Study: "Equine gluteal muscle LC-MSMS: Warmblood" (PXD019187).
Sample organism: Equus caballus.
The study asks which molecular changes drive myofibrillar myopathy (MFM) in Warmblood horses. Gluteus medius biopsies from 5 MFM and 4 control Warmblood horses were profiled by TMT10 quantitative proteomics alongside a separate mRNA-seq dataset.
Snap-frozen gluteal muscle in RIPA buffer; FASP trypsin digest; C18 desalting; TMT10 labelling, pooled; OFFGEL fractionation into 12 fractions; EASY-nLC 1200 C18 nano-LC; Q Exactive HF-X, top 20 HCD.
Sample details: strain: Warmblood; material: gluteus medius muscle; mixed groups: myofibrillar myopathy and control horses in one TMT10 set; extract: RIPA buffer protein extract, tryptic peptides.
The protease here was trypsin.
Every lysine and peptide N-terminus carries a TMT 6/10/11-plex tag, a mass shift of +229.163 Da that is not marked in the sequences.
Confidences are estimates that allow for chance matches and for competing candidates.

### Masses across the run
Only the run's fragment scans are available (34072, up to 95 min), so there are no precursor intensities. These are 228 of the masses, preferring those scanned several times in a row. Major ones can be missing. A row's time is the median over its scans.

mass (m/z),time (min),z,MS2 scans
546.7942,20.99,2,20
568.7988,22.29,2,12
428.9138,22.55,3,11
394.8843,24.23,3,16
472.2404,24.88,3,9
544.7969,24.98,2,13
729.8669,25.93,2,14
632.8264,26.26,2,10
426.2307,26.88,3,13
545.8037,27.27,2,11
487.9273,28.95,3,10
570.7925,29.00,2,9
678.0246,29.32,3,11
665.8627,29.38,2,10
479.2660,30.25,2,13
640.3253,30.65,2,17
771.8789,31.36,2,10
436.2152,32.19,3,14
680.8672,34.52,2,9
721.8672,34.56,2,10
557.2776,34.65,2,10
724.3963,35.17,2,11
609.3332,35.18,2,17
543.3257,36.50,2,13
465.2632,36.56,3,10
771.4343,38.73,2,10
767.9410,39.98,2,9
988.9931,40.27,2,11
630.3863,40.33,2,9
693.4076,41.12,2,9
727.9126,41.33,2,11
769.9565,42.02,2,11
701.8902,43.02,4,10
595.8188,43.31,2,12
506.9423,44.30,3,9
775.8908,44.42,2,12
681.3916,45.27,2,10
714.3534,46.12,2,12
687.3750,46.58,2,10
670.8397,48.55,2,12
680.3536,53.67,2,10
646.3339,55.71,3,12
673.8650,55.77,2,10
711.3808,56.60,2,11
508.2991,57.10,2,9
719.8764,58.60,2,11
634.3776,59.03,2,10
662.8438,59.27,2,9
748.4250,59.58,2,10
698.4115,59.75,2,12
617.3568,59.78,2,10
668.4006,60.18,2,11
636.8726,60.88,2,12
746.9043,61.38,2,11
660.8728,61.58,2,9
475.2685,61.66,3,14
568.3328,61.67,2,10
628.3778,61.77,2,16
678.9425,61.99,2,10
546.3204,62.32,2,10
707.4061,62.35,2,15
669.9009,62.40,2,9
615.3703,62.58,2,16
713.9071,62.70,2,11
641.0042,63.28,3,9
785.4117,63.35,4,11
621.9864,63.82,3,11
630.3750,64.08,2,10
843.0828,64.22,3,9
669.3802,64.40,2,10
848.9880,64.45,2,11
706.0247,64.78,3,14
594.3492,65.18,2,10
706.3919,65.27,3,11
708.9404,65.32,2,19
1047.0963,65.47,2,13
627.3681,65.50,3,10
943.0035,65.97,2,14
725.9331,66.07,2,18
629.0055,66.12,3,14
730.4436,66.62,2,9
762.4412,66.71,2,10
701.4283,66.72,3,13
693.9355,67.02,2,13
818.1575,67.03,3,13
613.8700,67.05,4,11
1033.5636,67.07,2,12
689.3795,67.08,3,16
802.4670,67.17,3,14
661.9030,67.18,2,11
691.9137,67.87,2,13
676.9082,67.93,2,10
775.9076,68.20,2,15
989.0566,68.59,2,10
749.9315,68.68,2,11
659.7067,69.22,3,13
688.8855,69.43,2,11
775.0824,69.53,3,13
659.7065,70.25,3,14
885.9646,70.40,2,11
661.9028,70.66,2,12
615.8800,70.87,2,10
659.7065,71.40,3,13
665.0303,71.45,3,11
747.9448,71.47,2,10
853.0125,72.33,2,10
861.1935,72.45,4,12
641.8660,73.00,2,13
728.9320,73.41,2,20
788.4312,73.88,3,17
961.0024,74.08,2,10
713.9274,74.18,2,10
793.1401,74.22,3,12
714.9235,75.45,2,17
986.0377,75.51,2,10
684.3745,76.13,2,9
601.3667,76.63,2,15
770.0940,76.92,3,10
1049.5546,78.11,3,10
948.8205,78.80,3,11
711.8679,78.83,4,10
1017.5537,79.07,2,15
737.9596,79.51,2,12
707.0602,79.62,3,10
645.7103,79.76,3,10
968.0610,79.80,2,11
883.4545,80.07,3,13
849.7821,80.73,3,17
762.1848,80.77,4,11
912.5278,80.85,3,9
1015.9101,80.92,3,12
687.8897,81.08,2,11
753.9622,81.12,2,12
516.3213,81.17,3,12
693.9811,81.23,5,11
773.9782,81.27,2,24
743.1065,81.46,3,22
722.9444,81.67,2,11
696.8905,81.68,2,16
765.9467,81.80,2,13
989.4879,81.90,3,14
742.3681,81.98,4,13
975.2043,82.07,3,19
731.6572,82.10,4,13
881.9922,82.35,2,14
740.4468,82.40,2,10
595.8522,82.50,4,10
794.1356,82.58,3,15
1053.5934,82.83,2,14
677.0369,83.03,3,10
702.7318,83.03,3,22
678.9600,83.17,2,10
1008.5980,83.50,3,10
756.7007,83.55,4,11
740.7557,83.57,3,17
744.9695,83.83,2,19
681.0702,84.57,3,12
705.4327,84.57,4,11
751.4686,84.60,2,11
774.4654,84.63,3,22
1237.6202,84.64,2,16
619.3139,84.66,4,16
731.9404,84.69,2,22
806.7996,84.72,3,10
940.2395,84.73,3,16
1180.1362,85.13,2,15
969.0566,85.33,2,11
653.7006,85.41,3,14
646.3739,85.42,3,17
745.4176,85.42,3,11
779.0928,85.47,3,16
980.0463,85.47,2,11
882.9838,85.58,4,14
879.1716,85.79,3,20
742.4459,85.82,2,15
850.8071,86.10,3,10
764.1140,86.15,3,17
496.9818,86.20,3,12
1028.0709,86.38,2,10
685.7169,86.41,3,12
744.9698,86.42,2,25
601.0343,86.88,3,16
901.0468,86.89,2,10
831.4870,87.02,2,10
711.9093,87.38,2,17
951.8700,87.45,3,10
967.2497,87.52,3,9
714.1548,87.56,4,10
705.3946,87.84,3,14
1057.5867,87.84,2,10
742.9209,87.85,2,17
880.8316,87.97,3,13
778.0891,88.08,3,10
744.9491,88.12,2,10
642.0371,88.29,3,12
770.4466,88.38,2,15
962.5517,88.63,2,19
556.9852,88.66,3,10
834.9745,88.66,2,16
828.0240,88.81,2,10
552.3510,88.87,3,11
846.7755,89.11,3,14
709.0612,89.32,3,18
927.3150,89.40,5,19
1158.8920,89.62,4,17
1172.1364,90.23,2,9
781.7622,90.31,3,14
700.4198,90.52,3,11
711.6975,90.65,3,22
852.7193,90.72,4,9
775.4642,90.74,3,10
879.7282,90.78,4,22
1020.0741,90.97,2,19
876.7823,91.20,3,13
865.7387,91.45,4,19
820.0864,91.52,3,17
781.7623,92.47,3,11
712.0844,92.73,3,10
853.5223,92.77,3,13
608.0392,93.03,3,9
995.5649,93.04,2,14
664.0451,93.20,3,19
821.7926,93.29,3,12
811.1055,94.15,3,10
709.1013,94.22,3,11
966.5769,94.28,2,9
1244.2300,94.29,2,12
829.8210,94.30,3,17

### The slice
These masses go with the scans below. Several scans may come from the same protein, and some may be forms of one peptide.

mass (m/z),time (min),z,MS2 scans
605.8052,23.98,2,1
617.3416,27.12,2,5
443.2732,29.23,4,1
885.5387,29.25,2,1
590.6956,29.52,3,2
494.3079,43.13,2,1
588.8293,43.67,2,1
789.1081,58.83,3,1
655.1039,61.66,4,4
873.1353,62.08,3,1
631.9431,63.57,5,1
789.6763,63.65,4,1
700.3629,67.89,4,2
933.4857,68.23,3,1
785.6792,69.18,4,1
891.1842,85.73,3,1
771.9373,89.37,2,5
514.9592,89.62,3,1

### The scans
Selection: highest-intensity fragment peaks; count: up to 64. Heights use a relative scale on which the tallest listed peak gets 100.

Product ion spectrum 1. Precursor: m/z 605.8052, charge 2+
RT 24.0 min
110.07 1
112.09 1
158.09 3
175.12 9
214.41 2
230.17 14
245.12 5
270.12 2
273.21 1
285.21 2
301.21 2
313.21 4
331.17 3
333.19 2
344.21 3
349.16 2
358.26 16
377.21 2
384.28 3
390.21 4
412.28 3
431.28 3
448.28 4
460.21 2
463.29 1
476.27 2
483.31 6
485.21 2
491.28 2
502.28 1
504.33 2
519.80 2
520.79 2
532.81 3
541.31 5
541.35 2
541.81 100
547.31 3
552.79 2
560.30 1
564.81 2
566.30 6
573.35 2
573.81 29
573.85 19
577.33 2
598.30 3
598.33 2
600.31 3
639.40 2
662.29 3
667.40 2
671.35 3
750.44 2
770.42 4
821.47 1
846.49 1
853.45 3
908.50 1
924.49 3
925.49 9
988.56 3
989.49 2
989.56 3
Top candidate: M(ox)VAPSM(ox)ASR, probability 90%
From: Acyl-CoA dehydrogenase family member 10 (ACAD10, A0A3Q2I7J0)
Explained peaks: 573.81 = parent-CH4SO++, 230.17 = cleaved tag, 175.12 = y_1, 483.31 = b_3-CH4SO, 245.12 = y_2-NH3, 770.42 = y_8-CH4SO, 448.28 = a_2, 158.09 = y_1-NH3, 600.31 = y_6-CH4SO, 412.28 = b_2-CH4SO, 671.35 = y_7-CH4SO, 547.31 = b_3, 377.21 = b_1, 667.40 = b_5-CH4SO, 333.19 = y_3, 476.27 = b_2, 112.09 = imm R-NH3

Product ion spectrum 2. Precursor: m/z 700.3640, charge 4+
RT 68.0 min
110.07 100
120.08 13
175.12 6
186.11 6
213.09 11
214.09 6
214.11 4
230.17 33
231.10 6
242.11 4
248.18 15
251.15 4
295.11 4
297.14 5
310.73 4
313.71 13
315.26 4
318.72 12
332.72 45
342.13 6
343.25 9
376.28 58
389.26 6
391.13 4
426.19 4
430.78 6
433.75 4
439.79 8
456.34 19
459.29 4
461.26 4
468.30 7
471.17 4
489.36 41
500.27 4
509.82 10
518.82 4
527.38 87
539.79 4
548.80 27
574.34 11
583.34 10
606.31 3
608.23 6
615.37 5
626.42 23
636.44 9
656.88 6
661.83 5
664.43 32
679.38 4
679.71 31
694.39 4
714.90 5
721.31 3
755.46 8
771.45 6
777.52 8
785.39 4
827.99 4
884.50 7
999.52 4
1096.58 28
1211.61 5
Top candidate: ILAHLTGTEFM(ox)QDPDEEHLK, probability 99%
From: PDZ and LIM domain protein 7 (PDLIM7, A0A5F5PGQ0)
Explained peaks: 110.07 = imm H, 527.38 = b_3, 376.28 = y_1, 332.72 = b_4++, 489.36 = y_2, 230.17 = cleaved tag, 664.43 = b_4, 1096.58 = y_7, 548.80 = y_7++, 626.42 = y_3, 456.34 = b_2, 120.08 = imm F, 313.71 = y_3++, 574.34 = b_9-H2O++, 213.09 = internal DP, 583.34 = b_9++, 509.82 = b_8-H2O++, 636.44 = a_4, 343.25 = b_1, 439.79 = b_6++, 777.52 = b_5, 755.46 = y_4, 468.30 = b_7++, 884.50 = y_5, 231.10 = internal TE, 342.13 = internal PDE, 389.26 = b_5++, 430.78 = b_6-H2O++, 608.23 = internal PDEEH, 656.88 = b_10++, 661.83 = y_9-NH3++, 1211.61 = y_8, 433.75 = y_5-H2O++, 315.26 = a_1, 471.17 = internal PDEE, 391.13 = internal M(ox)QD, 518.82 = b_8++, 459.29 = b_7-H2O++, 539.79 = y_7-H2O++, 295.11 = internal FM(ox), 999.52 = y_6, 251.15 = internal HL, 500.27 = y_6++, 721.31 = internal PDEEHL, 606.31 = y_8++

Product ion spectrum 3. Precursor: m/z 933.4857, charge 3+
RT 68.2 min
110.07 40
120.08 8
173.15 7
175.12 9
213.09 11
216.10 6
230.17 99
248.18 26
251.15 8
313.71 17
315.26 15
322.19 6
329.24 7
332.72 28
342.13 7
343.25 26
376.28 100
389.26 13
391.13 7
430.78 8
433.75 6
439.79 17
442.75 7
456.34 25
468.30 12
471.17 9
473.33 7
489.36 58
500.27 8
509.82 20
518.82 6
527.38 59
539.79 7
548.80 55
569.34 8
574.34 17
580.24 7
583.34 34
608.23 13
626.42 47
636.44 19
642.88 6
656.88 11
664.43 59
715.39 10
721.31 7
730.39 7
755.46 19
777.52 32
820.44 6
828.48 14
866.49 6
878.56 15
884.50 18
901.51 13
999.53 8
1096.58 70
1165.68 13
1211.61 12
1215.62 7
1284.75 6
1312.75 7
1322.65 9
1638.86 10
The same neutral mass as scan 2, at another charge and at about the same time. Shared peaks include that scan's y_3++, y_4, y_5, y_6, y_6++, y_7, y_7++ and y_8.
Top candidate: ILAHLTGTEFM(ox)QDPDEEHLK, probability 99%
From: PDZ and LIM domain protein 7 (PDLIM7, A0A5F5PGQ0)
Explained peaks: 376.28 = y_1, 230.17 = cleaved tag, 1096.58 = y_7, 527.38 = b_3, 664.43 = b_4, 489.36 = y_2, 548.80 = y_7++, 626.42 = y_3, 110.07 = imm H, 583.34 = b_9++, 777.52 = b_5, 332.72 = b_4++, 343.25 = b_1, 456.34 = b_2, 509.82 = b_8-H2O++, 636.44 = a_4, 755.46 = y_4, 884.50 = y_5, 574.34 = b_9-H2O++, 439.79 = b_6++, 313.71 = y_3++, 315.26 = a_1, 878.56 = b_6, 1165.68 = b_9, 389.26 = b_5++, 608.23 = internal PDEEH, 468.30 = b_7++, 1211.61 = y_8, 656.88 = b_10++, 213.09 = internal DP, 1638.86 = b_13-CH4SO, 471.17 = internal PDEE, 1322.65 = y_9-NH3, 120.08 = imm F, 999.53 = y_6, 251.15 = internal HL, 430.78 = b_6-H2O++, 500.27 = y_6++, 539.79 = y_7-H2O++, 721.31 = internal PDEEHL, 1312.75 = b_10, 342.13 = internal PDE, 730.39 = b_11++, 442.75 = y_5++, 391.13 = internal M(ox)QD, 518.82 = b_8++, 322.19 = internal LAH, 1284.75 = a_10, 866.49 = y_5-H2O, 433.75 = y_5-H2O++

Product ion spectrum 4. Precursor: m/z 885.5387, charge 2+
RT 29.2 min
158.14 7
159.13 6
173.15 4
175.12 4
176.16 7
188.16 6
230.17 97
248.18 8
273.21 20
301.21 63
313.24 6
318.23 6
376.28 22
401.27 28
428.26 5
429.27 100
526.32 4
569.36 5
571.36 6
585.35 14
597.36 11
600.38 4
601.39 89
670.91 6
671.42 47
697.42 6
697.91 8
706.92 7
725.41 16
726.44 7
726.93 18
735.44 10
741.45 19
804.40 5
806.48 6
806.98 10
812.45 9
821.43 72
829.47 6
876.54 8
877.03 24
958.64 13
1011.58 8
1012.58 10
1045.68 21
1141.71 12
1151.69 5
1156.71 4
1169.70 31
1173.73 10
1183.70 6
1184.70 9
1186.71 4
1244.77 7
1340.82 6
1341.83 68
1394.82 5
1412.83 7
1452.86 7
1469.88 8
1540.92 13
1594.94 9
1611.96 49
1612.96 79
Top candidate: AQPAQSKPQK, probability 99%
From: PDZ and LIM domain protein 7 (PDLIM7, A0A5F5PGQ0)
Explained peaks: 429.27 = b_2, 230.17 = cleaved tag, 601.39 = y_3, 1341.83 = y_8, 301.21 = b_1, 671.42 = y_8++, 1169.70 = b_7, 401.27 = a_2, 877.03 = parent-NH3++, 376.28 = y_1, 1045.68 = y_5, 273.21 = a_1, 741.45 = internal PAQSK, 726.93 = y_9-NH3++, 725.41 = b_5, 585.35 = b_7++, 958.64 = y_4, 1141.71 = a_7, 597.36 = b_4, 1173.73 = y_6, 735.44 = y_9++, 812.45 = b_6, 876.54 = parent-H2O++, 1469.88 = y_9, 697.91 = b_9++, 1244.77 = y_7, 726.44 = y_9-H2O++, 1452.86 = y_9-NH3, 697.42 = a_5, 1151.69 = b_7-H2O, 569.36 = a_4, 1394.82 = b_9, 526.32 = b_3, 1156.71 = y_6-NH3

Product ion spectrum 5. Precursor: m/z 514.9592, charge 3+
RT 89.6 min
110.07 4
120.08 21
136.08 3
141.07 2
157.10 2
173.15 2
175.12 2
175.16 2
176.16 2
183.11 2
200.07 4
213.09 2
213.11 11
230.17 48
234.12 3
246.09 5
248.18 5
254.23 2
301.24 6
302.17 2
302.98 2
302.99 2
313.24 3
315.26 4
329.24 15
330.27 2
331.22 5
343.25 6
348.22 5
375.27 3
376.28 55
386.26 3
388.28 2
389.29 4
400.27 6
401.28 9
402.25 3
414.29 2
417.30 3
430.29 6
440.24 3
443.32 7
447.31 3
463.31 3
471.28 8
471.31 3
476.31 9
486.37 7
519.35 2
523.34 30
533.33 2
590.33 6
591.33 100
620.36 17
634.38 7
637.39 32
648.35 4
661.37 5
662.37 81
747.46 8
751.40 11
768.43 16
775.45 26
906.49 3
Top candidate: VFDAIMNFK, probability 99%
From: Elongation factor 2 (EEF2, F6UUS3)
Explained peaks: 591.33 = b_3, 662.37 = b_4, 376.28 = y_1, 230.17 = cleaved tag, 637.39 = y_3, 523.34 = y_2, 775.45 = b_5, 120.08 = imm F, 620.36 = y_3-NH3, 768.43 = y_4, 329.24 = b_1, 751.40 = y_4-NH3, 476.31 = b_2, 747.46 = a_5, 634.38 = a_4, 301.24 = a_1, 246.09 = internal MN, 906.49 = b_6

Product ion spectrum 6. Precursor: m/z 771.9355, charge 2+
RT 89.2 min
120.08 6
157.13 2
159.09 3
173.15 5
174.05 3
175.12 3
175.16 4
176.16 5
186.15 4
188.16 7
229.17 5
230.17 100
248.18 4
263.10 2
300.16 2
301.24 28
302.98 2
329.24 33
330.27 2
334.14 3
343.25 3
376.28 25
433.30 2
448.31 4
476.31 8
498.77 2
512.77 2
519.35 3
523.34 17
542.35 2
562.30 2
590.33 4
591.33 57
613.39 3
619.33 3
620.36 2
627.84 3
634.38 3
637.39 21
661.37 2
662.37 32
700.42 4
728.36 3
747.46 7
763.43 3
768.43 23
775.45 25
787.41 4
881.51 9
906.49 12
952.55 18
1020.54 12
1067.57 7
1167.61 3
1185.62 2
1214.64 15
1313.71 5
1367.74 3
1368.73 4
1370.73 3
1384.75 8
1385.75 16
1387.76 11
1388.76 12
Same neutral mass as scan 5, at another charge and at about the same time. The peaks in common include that scan's b_3, b_4, b_5, b_6, y_1, y_2, y_3 and y_4.
Top candidate: VFDAIMNFK, probability 99%
From: Elongation factor 2 (EEF2, F6UUS3)
Explained peaks: 230.17 = cleaved tag, 591.33 = b_3, 329.24 = b_1, 662.37 = b_4, 301.24 = a_1, 376.28 = y_1, 775.45 = b_5, 768.43 = y_4, 637.39 = y_3, 952.55 = y_6, 523.34 = y_2, 1214.64 = y_8, 1020.54 = b_7, 906.49 = b_6, 881.51 = y_5, 476.31 = b_2, 1067.57 = y_7, 747.46 = a_5, 120.08 = imm F, 448.31 = a_2, 334.14 = internal FDA, 1167.61 = b_8, 763.43 = parent-NH3++, 634.38 = a_4, 620.36 = y_3-NH3, 263.10 = internal FD, 300.16 = internal DAI

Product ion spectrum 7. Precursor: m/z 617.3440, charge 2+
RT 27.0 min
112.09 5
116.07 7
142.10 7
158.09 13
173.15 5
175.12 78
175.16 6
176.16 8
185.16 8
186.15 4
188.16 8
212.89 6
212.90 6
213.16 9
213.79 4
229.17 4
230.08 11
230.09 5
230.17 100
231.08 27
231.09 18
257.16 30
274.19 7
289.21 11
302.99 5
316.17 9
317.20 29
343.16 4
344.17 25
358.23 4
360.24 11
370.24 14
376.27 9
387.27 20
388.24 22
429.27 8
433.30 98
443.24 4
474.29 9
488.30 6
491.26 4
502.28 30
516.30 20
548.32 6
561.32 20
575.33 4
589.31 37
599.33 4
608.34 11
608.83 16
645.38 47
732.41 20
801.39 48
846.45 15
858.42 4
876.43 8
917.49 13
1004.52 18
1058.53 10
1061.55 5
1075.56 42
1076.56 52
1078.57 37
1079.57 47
Top candidate: SANSPDGK, probability 99%
From: Elongation factor 2 (EEF2, F6UUS3)
Explained peaks: 230.17 = cleaved tag, 433.30 = y_2, 801.39 = b_6, 645.38 = y_4, 589.31 = b_4, 502.28 = b_3, 317.20 = b_1, 388.24 = b_2, 561.32 = a_4, 732.41 = y_5, 608.83 = parent-NH3++, 846.45 = y_6, 917.49 = y_7, 608.34 = parent-H2O++, 360.24 = a_2, 289.21 = a_1, 376.27 = y_1, 474.29 = a_3, 548.32 = y_3, 858.42 = b_7

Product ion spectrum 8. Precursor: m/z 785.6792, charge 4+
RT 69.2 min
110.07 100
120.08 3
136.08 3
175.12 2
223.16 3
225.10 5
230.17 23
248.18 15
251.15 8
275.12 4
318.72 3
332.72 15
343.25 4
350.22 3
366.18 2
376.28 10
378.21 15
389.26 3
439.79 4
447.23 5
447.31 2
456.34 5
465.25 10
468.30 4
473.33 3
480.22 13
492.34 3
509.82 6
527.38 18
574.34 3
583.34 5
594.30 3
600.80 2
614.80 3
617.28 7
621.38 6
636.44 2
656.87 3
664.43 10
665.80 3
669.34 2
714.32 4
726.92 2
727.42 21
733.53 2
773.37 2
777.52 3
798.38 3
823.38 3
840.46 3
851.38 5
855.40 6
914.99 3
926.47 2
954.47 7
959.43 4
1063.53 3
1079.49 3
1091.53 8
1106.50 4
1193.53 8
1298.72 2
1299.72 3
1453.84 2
Relative to scan 3, this peptide measures about 341.25 Da heavier. Recurring here: that scan's b_4++, b_5, b_5++, b_6++, b_7++, b_9++, b_10++ and y_1.
Top candidate: ILAHLTGTEFMQDPDEEHLKK, probability 99%
From: PDZ and LIM domain protein 7 (PDLIM7, A0A5F5PGQ0)
Explained peaks: 110.07 = imm H, 230.17 = cleaved tag, 727.42 = y_8++, 527.38 = b_3, 332.72 = b_4++, 376.28 = y_1, 664.43 = b_4, 251.15 = internal HL, 509.82 = b_8-H2O++, 621.38 = y_6++, 583.34 = b_9++, 456.34 = b_2, 343.25 = b_1, 468.30 = b_7++, 439.79 = b_6++, 120.08 = imm F, 223.16 = internal HL-CO, 389.26 = b_5++, 574.34 = b_9-H2O++, 492.34 = y_4++, 777.52 = b_5, 840.46 = y_10-NH3++, 656.87 = b_10++, 733.53 = y_2, 1453.84 = y_8, 636.44 = a_4

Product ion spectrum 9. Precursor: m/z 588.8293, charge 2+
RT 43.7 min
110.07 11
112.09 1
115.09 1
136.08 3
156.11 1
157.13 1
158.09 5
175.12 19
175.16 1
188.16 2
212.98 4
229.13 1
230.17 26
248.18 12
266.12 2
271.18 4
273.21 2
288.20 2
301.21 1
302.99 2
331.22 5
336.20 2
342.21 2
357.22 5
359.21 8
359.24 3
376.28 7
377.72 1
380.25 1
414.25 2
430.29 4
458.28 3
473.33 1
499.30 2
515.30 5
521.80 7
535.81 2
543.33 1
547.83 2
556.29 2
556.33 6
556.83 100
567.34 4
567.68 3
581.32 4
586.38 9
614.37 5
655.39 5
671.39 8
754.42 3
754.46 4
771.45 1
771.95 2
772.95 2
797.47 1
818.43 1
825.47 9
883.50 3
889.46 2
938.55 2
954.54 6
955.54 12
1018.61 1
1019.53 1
Top candidate: EVGVGM(ox)ALR, probability 99%
From: Fatty acid binding protein 5 (FABP5, F6RGN2)
Explained peaks: 556.83 = parent-CH4SO++, 230.17 = cleaved tag, 175.12 = y_1, 825.47 = b_7-CH4SO, 586.38 = a_4, 671.39 = b_5, 359.21 = b_1, 655.39 = y_7-CH4SO, 331.22 = a_1, 614.37 = b_4, 515.30 = b_3, 158.09 = y_1-NH3, 430.29 = a_2, 754.46 = y_8-CH4SO, 271.18 = y_2-NH3, 458.28 = b_2, 359.24 = y_3, 754.42 = b_6-CH4SO, 288.20 = y_2, 499.30 = y_5-CH4SO, 342.21 = y_3-NH3, 889.46 = b_7, 938.55 = b_8-CH4SO, 818.43 = b_6, 112.09 = imm R-NH3

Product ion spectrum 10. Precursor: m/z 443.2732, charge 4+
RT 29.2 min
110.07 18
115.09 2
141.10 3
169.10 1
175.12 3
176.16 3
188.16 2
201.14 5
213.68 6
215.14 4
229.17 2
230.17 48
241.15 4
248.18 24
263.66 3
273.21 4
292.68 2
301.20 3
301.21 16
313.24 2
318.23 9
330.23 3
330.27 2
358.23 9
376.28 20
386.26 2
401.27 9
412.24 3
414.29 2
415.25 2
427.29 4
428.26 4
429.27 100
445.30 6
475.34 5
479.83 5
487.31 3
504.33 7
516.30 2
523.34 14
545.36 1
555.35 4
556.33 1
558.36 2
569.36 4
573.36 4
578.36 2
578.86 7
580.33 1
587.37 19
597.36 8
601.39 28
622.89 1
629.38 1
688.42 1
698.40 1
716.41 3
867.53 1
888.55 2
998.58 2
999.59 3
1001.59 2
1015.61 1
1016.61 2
The same neutral mass as scan 4, at another charge and at about the same time. The peaks in common include that scan's b_1, b_2, b_4, y_1 and y_3.
Top candidate: AQPAQSKPQK, probability 99%
From: PDZ and LIM domain protein 7 (PDLIM7, A0A5F5PGQ0)
Explained peaks: 429.27 = b_2, 230.17 = cleaved tag, 601.39 = y_3, 376.28 = y_1, 587.37 = y_6++, 301.21 = b_1, 523.34 = y_5++, 401.27 = a_2, 597.36 = b_4, 504.33 = y_2, 578.86 = y_6-NH3++, 445.30 = internal SK, 479.83 = y_4++, 273.21 = a_1, 573.36 = internal QSK, 555.35 = internal QSK-H2O, 427.29 = internal SK-H2O, 569.36 = a_4, 301.20 = y_3++, 412.24 = b_2-NH3, 487.31 = y_2-NH3, 141.10 = internal PA-CO, 578.36 = y_6-H2O++, 292.68 = y_3-NH3++, 580.33 = b_4-NH3, 622.89 = y_7++, 169.10 = internal PA

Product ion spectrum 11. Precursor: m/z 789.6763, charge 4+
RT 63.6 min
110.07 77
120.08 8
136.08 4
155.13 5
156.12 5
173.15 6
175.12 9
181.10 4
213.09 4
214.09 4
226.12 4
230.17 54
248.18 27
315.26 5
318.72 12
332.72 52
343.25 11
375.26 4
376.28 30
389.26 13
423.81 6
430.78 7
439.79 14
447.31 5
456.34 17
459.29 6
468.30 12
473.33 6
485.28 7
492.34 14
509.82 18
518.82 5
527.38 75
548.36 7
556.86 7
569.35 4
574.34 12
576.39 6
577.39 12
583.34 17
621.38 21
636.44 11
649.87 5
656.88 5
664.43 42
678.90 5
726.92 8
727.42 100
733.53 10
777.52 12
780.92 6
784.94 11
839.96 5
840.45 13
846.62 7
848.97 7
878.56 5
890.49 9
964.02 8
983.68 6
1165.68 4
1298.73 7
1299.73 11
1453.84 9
Against scan 8, the neutral mass is about 15.99 Da heavier. Shared peaks include scan 8's b_9++, b_10++, y_1, y_2, y_4++, y_6++, y_8 and y_8++.
Top candidate: ILAHLTGTEFM(ox)QDPDEEHLKK, probability 99%
From: PDZ and LIM domain protein 7 (PDLIM7, A0A5F5PGQ0)
Explained peaks: 727.42 = y_8++, 110.07 = imm H, 527.38 = b_3, 230.17 = cleaved tag, 332.72 = b_4++, 664.43 = b_4, 376.28 = y_1, 621.38 = y_6++, 509.82 = b_8-H2O++, 583.34 = b_9++, 456.34 = b_2, 492.34 = y_4++, 439.79 = b_6++, 389.26 = b_5++, 840.45 = y_10-NH3++, 574.34 = b_9-H2O++, 468.30 = b_7++, 777.52 = b_5, 784.94 = y_9++, 636.44 = a_4, 343.25 = b_1, 733.53 = y_2, 1453.84 = y_8, 120.08 = imm F, 485.28 = y_8+++, 848.97 = y_10++, 430.78 = b_6-H2O++, 556.86 = y_5++, 846.62 = y_3, 423.81 = y_3++, 459.29 = b_7-H2O++, 983.68 = y_4, 315.26 = a_1, 656.88 = b_10++, 839.96 = y_10-H2O++, 518.82 = b_8++, 878.56 = b_6, 678.90 = y_7++, 213.09 = internal DP, 1165.68 = b_9

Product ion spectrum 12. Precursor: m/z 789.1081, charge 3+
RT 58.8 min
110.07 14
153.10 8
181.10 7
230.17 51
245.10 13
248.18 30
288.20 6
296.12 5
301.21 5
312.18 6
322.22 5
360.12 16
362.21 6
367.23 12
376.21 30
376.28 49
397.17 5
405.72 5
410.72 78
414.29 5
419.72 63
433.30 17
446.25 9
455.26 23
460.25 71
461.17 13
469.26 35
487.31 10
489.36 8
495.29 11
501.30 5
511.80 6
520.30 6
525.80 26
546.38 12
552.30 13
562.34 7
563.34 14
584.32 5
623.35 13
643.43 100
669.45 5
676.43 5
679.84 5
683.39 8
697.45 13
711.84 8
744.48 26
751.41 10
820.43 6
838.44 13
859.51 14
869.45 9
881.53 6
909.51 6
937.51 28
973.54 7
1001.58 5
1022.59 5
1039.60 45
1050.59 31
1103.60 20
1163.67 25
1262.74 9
Top candidate: HQQQSVLLVPM(ox)DTPGIK, probability 99%
From: Acyl-CoA dehydrogenase family member 10 (ACAD10, A0A3Q2I7J0)
Explained peaks: 643.43 = y_4, 410.72 = b_5-H2O++, 460.25 = b_6-H2O++, 419.72 = b_5++, 230.17 = cleaved tag, 376.28 = y_1, 1039.60 = y_8-CH4SO, 469.26 = b_6++, 1050.59 = b_7, 376.21 = b_4++, 937.51 = b_6, 744.48 = y_5, 525.80 = b_7++, 1163.67 = b_8, 1103.60 = y_8, 360.12 = internal PM(ox)D, 110.07 = imm H, 859.51 = y_6, 245.10 = internal PM(ox), 623.35 = b_3, 838.44 = b_5, 461.17 = internal PM(ox)DT, 552.30 = y_8++, 546.38 = y_3, 367.23 = b_1, 495.29 = b_2, 751.41 = b_4, 1262.74 = b_9, 489.36 = y_2, 820.43 = b_5-H2O, 909.51 = a_6, 312.18 = b_3++, 520.30 = y_8-CH4SO++, 1022.59 = a_7, 322.22 = y_4++

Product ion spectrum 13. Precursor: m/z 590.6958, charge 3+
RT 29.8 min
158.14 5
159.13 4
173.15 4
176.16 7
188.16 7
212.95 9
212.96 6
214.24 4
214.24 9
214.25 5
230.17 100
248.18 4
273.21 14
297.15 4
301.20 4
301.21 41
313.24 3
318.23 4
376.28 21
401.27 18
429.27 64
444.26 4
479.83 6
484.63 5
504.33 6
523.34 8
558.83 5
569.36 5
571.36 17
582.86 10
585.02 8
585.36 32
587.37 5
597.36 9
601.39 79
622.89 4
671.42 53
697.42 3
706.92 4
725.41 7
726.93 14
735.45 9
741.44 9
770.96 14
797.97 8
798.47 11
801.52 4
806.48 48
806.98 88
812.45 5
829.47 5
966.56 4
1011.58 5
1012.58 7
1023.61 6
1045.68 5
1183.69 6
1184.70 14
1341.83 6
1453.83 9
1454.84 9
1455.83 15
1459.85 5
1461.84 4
Same neutral mass as scan 10, at another charge. Shared peaks include that scan's y_1, y_2, y_3, y_3++, y_4++, y_5++, y_6++ and y_7++.
Top candidate: AQPAQSKPQK, probability 99%
From: PDZ and LIM domain protein 7 (PDLIM7, A0A5F5PGQ0)
Explained peaks: 230.17 = cleaved tag, 601.39 = y_3, 429.27 = b_2, 671.42 = y_8++, 301.21 = b_1, 585.36 = b_7++, 376.28 = y_1, 401.27 = a_2, 726.93 = y_9-NH3++, 273.21 = a_1, 597.36 = b_4, 735.45 = y_9++, 741.44 = internal PAQSK, 523.34 = y_5++, 585.02 = parent-NH3+++, 725.41 = b_5, 1341.83 = y_8, 504.33 = y_2, 479.83 = y_4++, 587.37 = y_6++, 812.45 = b_6, 1045.68 = y_5, 569.36 = a_4, 622.89 = y_7++, 297.15 = internal QPA, 301.20 = y_3++, 697.42 = a_5

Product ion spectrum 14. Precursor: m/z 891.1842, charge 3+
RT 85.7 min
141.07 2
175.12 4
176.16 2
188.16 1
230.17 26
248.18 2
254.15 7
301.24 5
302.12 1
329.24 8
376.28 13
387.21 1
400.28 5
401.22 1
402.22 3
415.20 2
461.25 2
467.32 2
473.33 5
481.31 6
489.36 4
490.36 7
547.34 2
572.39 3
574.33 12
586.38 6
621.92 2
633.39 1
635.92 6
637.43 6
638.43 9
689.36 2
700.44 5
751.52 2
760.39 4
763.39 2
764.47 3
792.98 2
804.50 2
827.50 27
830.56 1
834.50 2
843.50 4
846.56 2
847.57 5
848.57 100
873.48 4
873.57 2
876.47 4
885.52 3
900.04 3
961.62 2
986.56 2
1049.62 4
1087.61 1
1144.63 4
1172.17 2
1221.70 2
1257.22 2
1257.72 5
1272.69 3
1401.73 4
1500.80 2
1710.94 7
Top candidate: VAFGKPLVEQGTLLADIAQSR, probability 99%
From: Acyl-CoA dehydrogenase family member 10 (ACAD10, A0A3Q2I7J0)
Explained peaks: 230.17 = cleaved tag, 574.33 = y_5, 329.24 = b_1, 1710.94 = y_16, 481.31 = b_5++, 635.92 = b_8++, 586.38 = b_7++, 700.44 = b_9++, 301.24 = a_1, 400.28 = b_2, 1401.73 = y_13, 175.12 = y_1, 843.50 = b_12++, 1049.62 = b_16++, 760.39 = y_7, 1144.63 = y_11, 873.48 = y_8, 1272.69 = y_12, 900.04 = b_13++, 885.52 = parent-NH3+++, 764.47 = b_10++, 1172.17 = y_20++, 986.56 = y_9, 547.34 = b_3, 1500.80 = y_14, 689.36 = y_6, 461.25 = y_4, 792.98 = b_11++, 961.62 = b_5, 834.50 = b_12-H2O++, 633.39 = internal AFGK, 1087.61 = y_10

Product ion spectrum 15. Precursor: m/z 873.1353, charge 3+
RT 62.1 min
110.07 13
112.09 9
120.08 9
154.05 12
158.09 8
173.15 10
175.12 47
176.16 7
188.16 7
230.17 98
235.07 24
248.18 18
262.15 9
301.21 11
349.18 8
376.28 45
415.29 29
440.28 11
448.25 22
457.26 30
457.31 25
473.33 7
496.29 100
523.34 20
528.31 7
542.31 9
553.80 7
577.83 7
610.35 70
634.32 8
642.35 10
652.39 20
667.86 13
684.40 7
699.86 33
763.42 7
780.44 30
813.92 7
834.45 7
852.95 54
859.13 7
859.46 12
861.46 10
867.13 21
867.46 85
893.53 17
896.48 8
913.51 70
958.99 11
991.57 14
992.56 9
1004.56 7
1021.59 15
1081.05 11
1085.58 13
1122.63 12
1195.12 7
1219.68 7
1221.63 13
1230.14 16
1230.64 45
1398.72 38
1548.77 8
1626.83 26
Top candidate: ARPFPDGLAEDIDKGEVSSR, probability 99%
From: Elongation factor 2 (EEF2, F6UUS3)
Explained peaks: 496.29 = y_7++, 230.17 = cleaved tag, 867.46 = parent-NH3+++, 610.35 = y_9++, 913.51 = b_6, 852.95 = y_14++, 175.12 = y_1, 1398.72 = b_11, 699.86 = b_11++, 457.26 = b_6++, 415.29 = internal KG, 1626.83 = b_13, 457.31 = b_2, 448.25 = y_4, 867.13 = parent-H2O+++, 991.57 = y_7, 1085.58 = b_16++, 667.86 = y_10++, 301.21 = b_1, 958.99 = y_16++, 1081.05 = y_18++, 440.28 = b_2-NH3, 642.35 = b_10++, 262.15 = y_2, 112.09 = imm R-NH3, 120.08 = imm F, 542.31 = b_8++, 158.09 = y_1-NH3, 634.32 = y_6, 349.18 = y_3, 896.48 = b_6-NH3, 577.83 = b_9++, 813.92 = b_13++, 1219.68 = y_9, 684.40 = b_4-NH3, 553.80 = y_8++

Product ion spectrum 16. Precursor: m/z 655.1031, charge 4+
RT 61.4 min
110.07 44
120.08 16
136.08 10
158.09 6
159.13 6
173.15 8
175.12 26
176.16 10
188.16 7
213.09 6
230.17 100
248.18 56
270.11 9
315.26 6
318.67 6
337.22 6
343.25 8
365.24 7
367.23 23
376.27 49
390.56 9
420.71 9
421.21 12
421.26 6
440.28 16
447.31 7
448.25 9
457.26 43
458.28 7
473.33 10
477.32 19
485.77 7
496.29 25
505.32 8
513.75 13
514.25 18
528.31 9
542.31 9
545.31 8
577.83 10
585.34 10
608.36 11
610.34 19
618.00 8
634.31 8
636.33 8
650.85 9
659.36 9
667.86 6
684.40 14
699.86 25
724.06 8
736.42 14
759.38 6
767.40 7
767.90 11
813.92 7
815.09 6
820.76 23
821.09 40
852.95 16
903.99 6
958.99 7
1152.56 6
Same neutral mass as scan 15, in a different charge state. Recurring here: scan 15's y_1, y_4, y_6, y_7++, y_9++, y_10++, y_14++ and y_16++.
Top candidate: ARPFPDGLAEDIDKGEVSSR, probability 99%
From: Elongation factor 2 (EEF2, F6UUS3)
Explained peaks: 230.17 = cleaved tag, 457.26 = b_6++, 175.12 = y_1, 496.29 = y_7++, 699.86 = b_11++, 610.34 = y_9++, 852.95 = y_14++, 120.08 = imm F, 440.28 = b_2-NH3, 684.40 = b_4-NH3, 767.90 = y_12++, 577.83 = b_9++, 270.11 = internal PDG, 542.31 = b_8++, 659.36 = internal DKGE, 650.85 = parent-NH3++++, 448.25 = y_4, 634.31 = y_6, 724.06 = b_16+++, 813.92 = b_13++, 485.77 = b_7++, 958.99 = y_16++, 158.09 = y_1-NH3, 667.86 = y_10++, 759.38 = y_12-NH3++

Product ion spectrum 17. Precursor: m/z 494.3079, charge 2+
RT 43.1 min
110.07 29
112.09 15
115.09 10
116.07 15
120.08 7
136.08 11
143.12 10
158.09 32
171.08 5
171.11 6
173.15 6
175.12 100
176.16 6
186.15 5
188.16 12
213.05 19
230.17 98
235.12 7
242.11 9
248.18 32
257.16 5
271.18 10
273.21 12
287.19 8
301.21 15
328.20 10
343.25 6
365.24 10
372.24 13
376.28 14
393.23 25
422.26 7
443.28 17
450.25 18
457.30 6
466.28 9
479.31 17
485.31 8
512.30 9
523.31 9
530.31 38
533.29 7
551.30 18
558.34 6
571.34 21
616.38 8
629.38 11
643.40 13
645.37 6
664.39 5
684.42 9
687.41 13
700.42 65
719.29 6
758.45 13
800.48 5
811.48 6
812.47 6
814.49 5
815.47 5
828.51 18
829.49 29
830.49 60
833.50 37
Top candidate: AAASLGIR, probability 99%
From: Acyl-CoA dehydrogenase family member 10 (ACAD10, A0A3Q2I7J0)
Explained peaks: 175.12 = y_1, 230.17 = cleaved tag, 700.42 = b_6, 530.31 = b_4, 158.09 = y_1-NH3, 443.28 = b_3, 301.21 = b_1, 112.09 = imm R-NH3, 643.40 = b_5, 372.24 = b_2, 687.41 = y_7, 273.21 = a_1, 328.20 = y_3-NH3, 271.18 = y_2-NH3, 512.30 = b_4-H2O, 485.31 = parent-H2O++, 616.38 = y_6

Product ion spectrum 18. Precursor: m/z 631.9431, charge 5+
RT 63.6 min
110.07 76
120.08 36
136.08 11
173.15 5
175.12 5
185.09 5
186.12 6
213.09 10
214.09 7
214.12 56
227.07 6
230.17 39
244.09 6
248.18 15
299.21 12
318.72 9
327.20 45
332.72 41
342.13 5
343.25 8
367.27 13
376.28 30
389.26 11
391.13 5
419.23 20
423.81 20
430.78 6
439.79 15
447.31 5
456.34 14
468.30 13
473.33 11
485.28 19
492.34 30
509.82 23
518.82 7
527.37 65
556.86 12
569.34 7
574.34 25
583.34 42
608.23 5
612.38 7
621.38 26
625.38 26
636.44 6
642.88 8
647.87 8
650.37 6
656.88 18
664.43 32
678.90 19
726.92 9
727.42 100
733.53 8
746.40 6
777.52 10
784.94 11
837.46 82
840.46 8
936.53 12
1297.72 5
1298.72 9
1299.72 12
Same neutral mass as scan 11, at another charge and at about the same time. The peaks in common include that scan's y_3++, y_4++, y_5++, y_6++, y_7++, y_8++, y_8+++ and y_9++.
Top candidate: ILAHLTGTEFM(ox)QDPDEEHLKK, probability 99%
From: PDZ and LIM domain protein 7 (PDLIM7, A0A5F5PGQ0)
Explained peaks: 727.42 = y_8++, 110.07 = imm H, 527.37 = b_3, 583.34 = b_9++, 332.72 = b_4++, 230.17 = cleaved tag, 120.08 = imm F, 664.43 = b_4, 492.34 = y_4++, 376.28 = y_1, 621.38 = y_6++, 574.34 = b_9-H2O++, 509.82 = b_8-H2O++, 423.81 = y_3++, 678.90 = y_7++, 485.28 = y_8+++, 656.88 = b_10++, 439.79 = b_6++, 456.34 = b_2, 468.30 = b_7++, 367.27 = y_2++, 556.86 = y_5++, 784.94 = y_9++, 389.26 = b_5++, 213.09 = internal DP, 777.52 = b_5, 840.46 = y_10-NH3++, 343.25 = b_1, 647.87 = b_10-H2O++, 733.53 = y_2, 612.38 = y_6-H2O++, 518.82 = b_8++, 636.44 = a_4, 244.09 = internal QD, 430.78 = b_6-H2O++, 342.13 = internal PDE, 608.23 = internal PDEEH, 391.13 = internal M(ox)QD, 185.09 = internal DP-CO

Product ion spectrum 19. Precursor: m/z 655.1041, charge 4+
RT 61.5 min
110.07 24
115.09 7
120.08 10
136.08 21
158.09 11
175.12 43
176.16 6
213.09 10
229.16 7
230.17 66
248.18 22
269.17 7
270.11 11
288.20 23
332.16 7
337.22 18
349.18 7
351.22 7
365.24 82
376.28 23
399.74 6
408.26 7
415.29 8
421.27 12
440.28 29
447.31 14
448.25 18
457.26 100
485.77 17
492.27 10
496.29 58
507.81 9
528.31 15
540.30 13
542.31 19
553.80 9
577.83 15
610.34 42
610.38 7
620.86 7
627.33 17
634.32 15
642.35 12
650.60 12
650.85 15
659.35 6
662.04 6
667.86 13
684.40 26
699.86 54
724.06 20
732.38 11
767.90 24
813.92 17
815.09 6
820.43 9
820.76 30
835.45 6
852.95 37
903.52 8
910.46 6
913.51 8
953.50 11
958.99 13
The same neutral mass as scan 15, at another charge. Recurring here: that scan's y_4, y_6, y_7++, y_8++, y_9++, y_10++, y_14++ and y_16++.
Top candidate: ARPFPDGLAEDIDKGEVSSR, probability 99%
From: Elongation factor 2 (EEF2, F6UUS3)
Explained peaks: 457.26 = b_6++, 230.17 = cleaved tag, 496.29 = y_7++, 699.86 = b_11++, 175.12 = y_1, 610.34 = y_9++, 852.95 = y_14++, 440.28 = b_2-NH3, 684.40 = b_4-NH3, 767.90 = y_12++, 724.06 = b_16+++, 542.31 = b_8++, 448.25 = y_4, 485.77 = b_7++, 813.92 = b_13++, 634.32 = y_6, 650.85 = parent-NH3++++, 577.83 = b_9++, 667.86 = y_10++, 958.99 = y_16++, 642.35 = b_10++, 650.60 = parent-H2O++++, 732.38 = y_11++, 270.11 = internal PDG, 158.09 = y_1-NH3, 953.50 = b_7-NH3, 213.09 = internal PD, 120.08 = imm F, 553.80 = y_8++, 913.51 = b_6, 415.29 = internal KG, 269.17 = b_3-NH3++, 351.22 = b_4++, 349.18 = y_3, 332.16 = y_3-NH3, 229.16 = b_2++, 910.46 = y_15++, 659.35 = internal DKGE, 399.74 = b_5++, 662.04 = b_14+++

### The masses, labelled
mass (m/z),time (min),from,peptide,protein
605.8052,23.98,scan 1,M(ox)VAPSM(ox)ASR,ACAD10
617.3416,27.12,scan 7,SANSPDGK,EEF2
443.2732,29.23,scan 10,AQPAQSKPQK,PDLIM7
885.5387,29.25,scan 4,AQPAQSKPQK,PDLIM7
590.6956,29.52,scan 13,AQPAQSKPQK,PDLIM7
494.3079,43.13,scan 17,AAASLGIR,ACAD10
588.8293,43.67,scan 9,EVGVGM(ox)ALR,FABP5
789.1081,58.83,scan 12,HQQQSVLLVPM(ox)DTPGIK,ACAD10
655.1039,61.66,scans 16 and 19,ARPFPDGLAEDIDKGEVSSR,EEF2
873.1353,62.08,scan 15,ARPFPDGLAEDIDKGEVSSR,EEF2
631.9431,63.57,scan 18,ILAHLTGTEFM(ox)QDPDEEHLKK,PDLIM7
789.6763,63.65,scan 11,ILAHLTGTEFM(ox)QDPDEEHLKK,PDLIM7
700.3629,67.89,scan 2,ILAHLTGTEFM(ox)QDPDEEHLK,PDLIM7
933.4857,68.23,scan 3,ILAHLTGTEFM(ox)QDPDEEHLK,PDLIM7
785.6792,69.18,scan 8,ILAHLTGTEFMQDPDEEHLKK,PDLIM7
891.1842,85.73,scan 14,VAFGKPLVEQGTLLADIAQSR,ACAD10
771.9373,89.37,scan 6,VFDAIMNFK,EEF2
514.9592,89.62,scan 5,VFDAIMNFK,EEF2

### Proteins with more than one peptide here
- Scans 1, 12, 14 and 17: 4 peptides of Acyl-CoA dehydrogenase family member 10 (ACAD10, A0A3Q2I7J0). These scans cover residues 243-250, 874-890, 967-987 and 1021-1029 of its 1082 residues.
- Scans 2, 3, 4, 8, 10, 11, 13 and 18: 3 peptides of PDZ and LIM domain protein 7 (PDLIM7, A0A5F5PGQ0). These scans cover residues 102-111 and 187-207 of its 476 residues.
- Scans 5, 6, 7, 15, 16 and 19: 3 peptides of Elongation factor 2 (EEF2, F6UUS3). These scans cover residues 276-283, 300-308 and 606-625 of its 886 residues.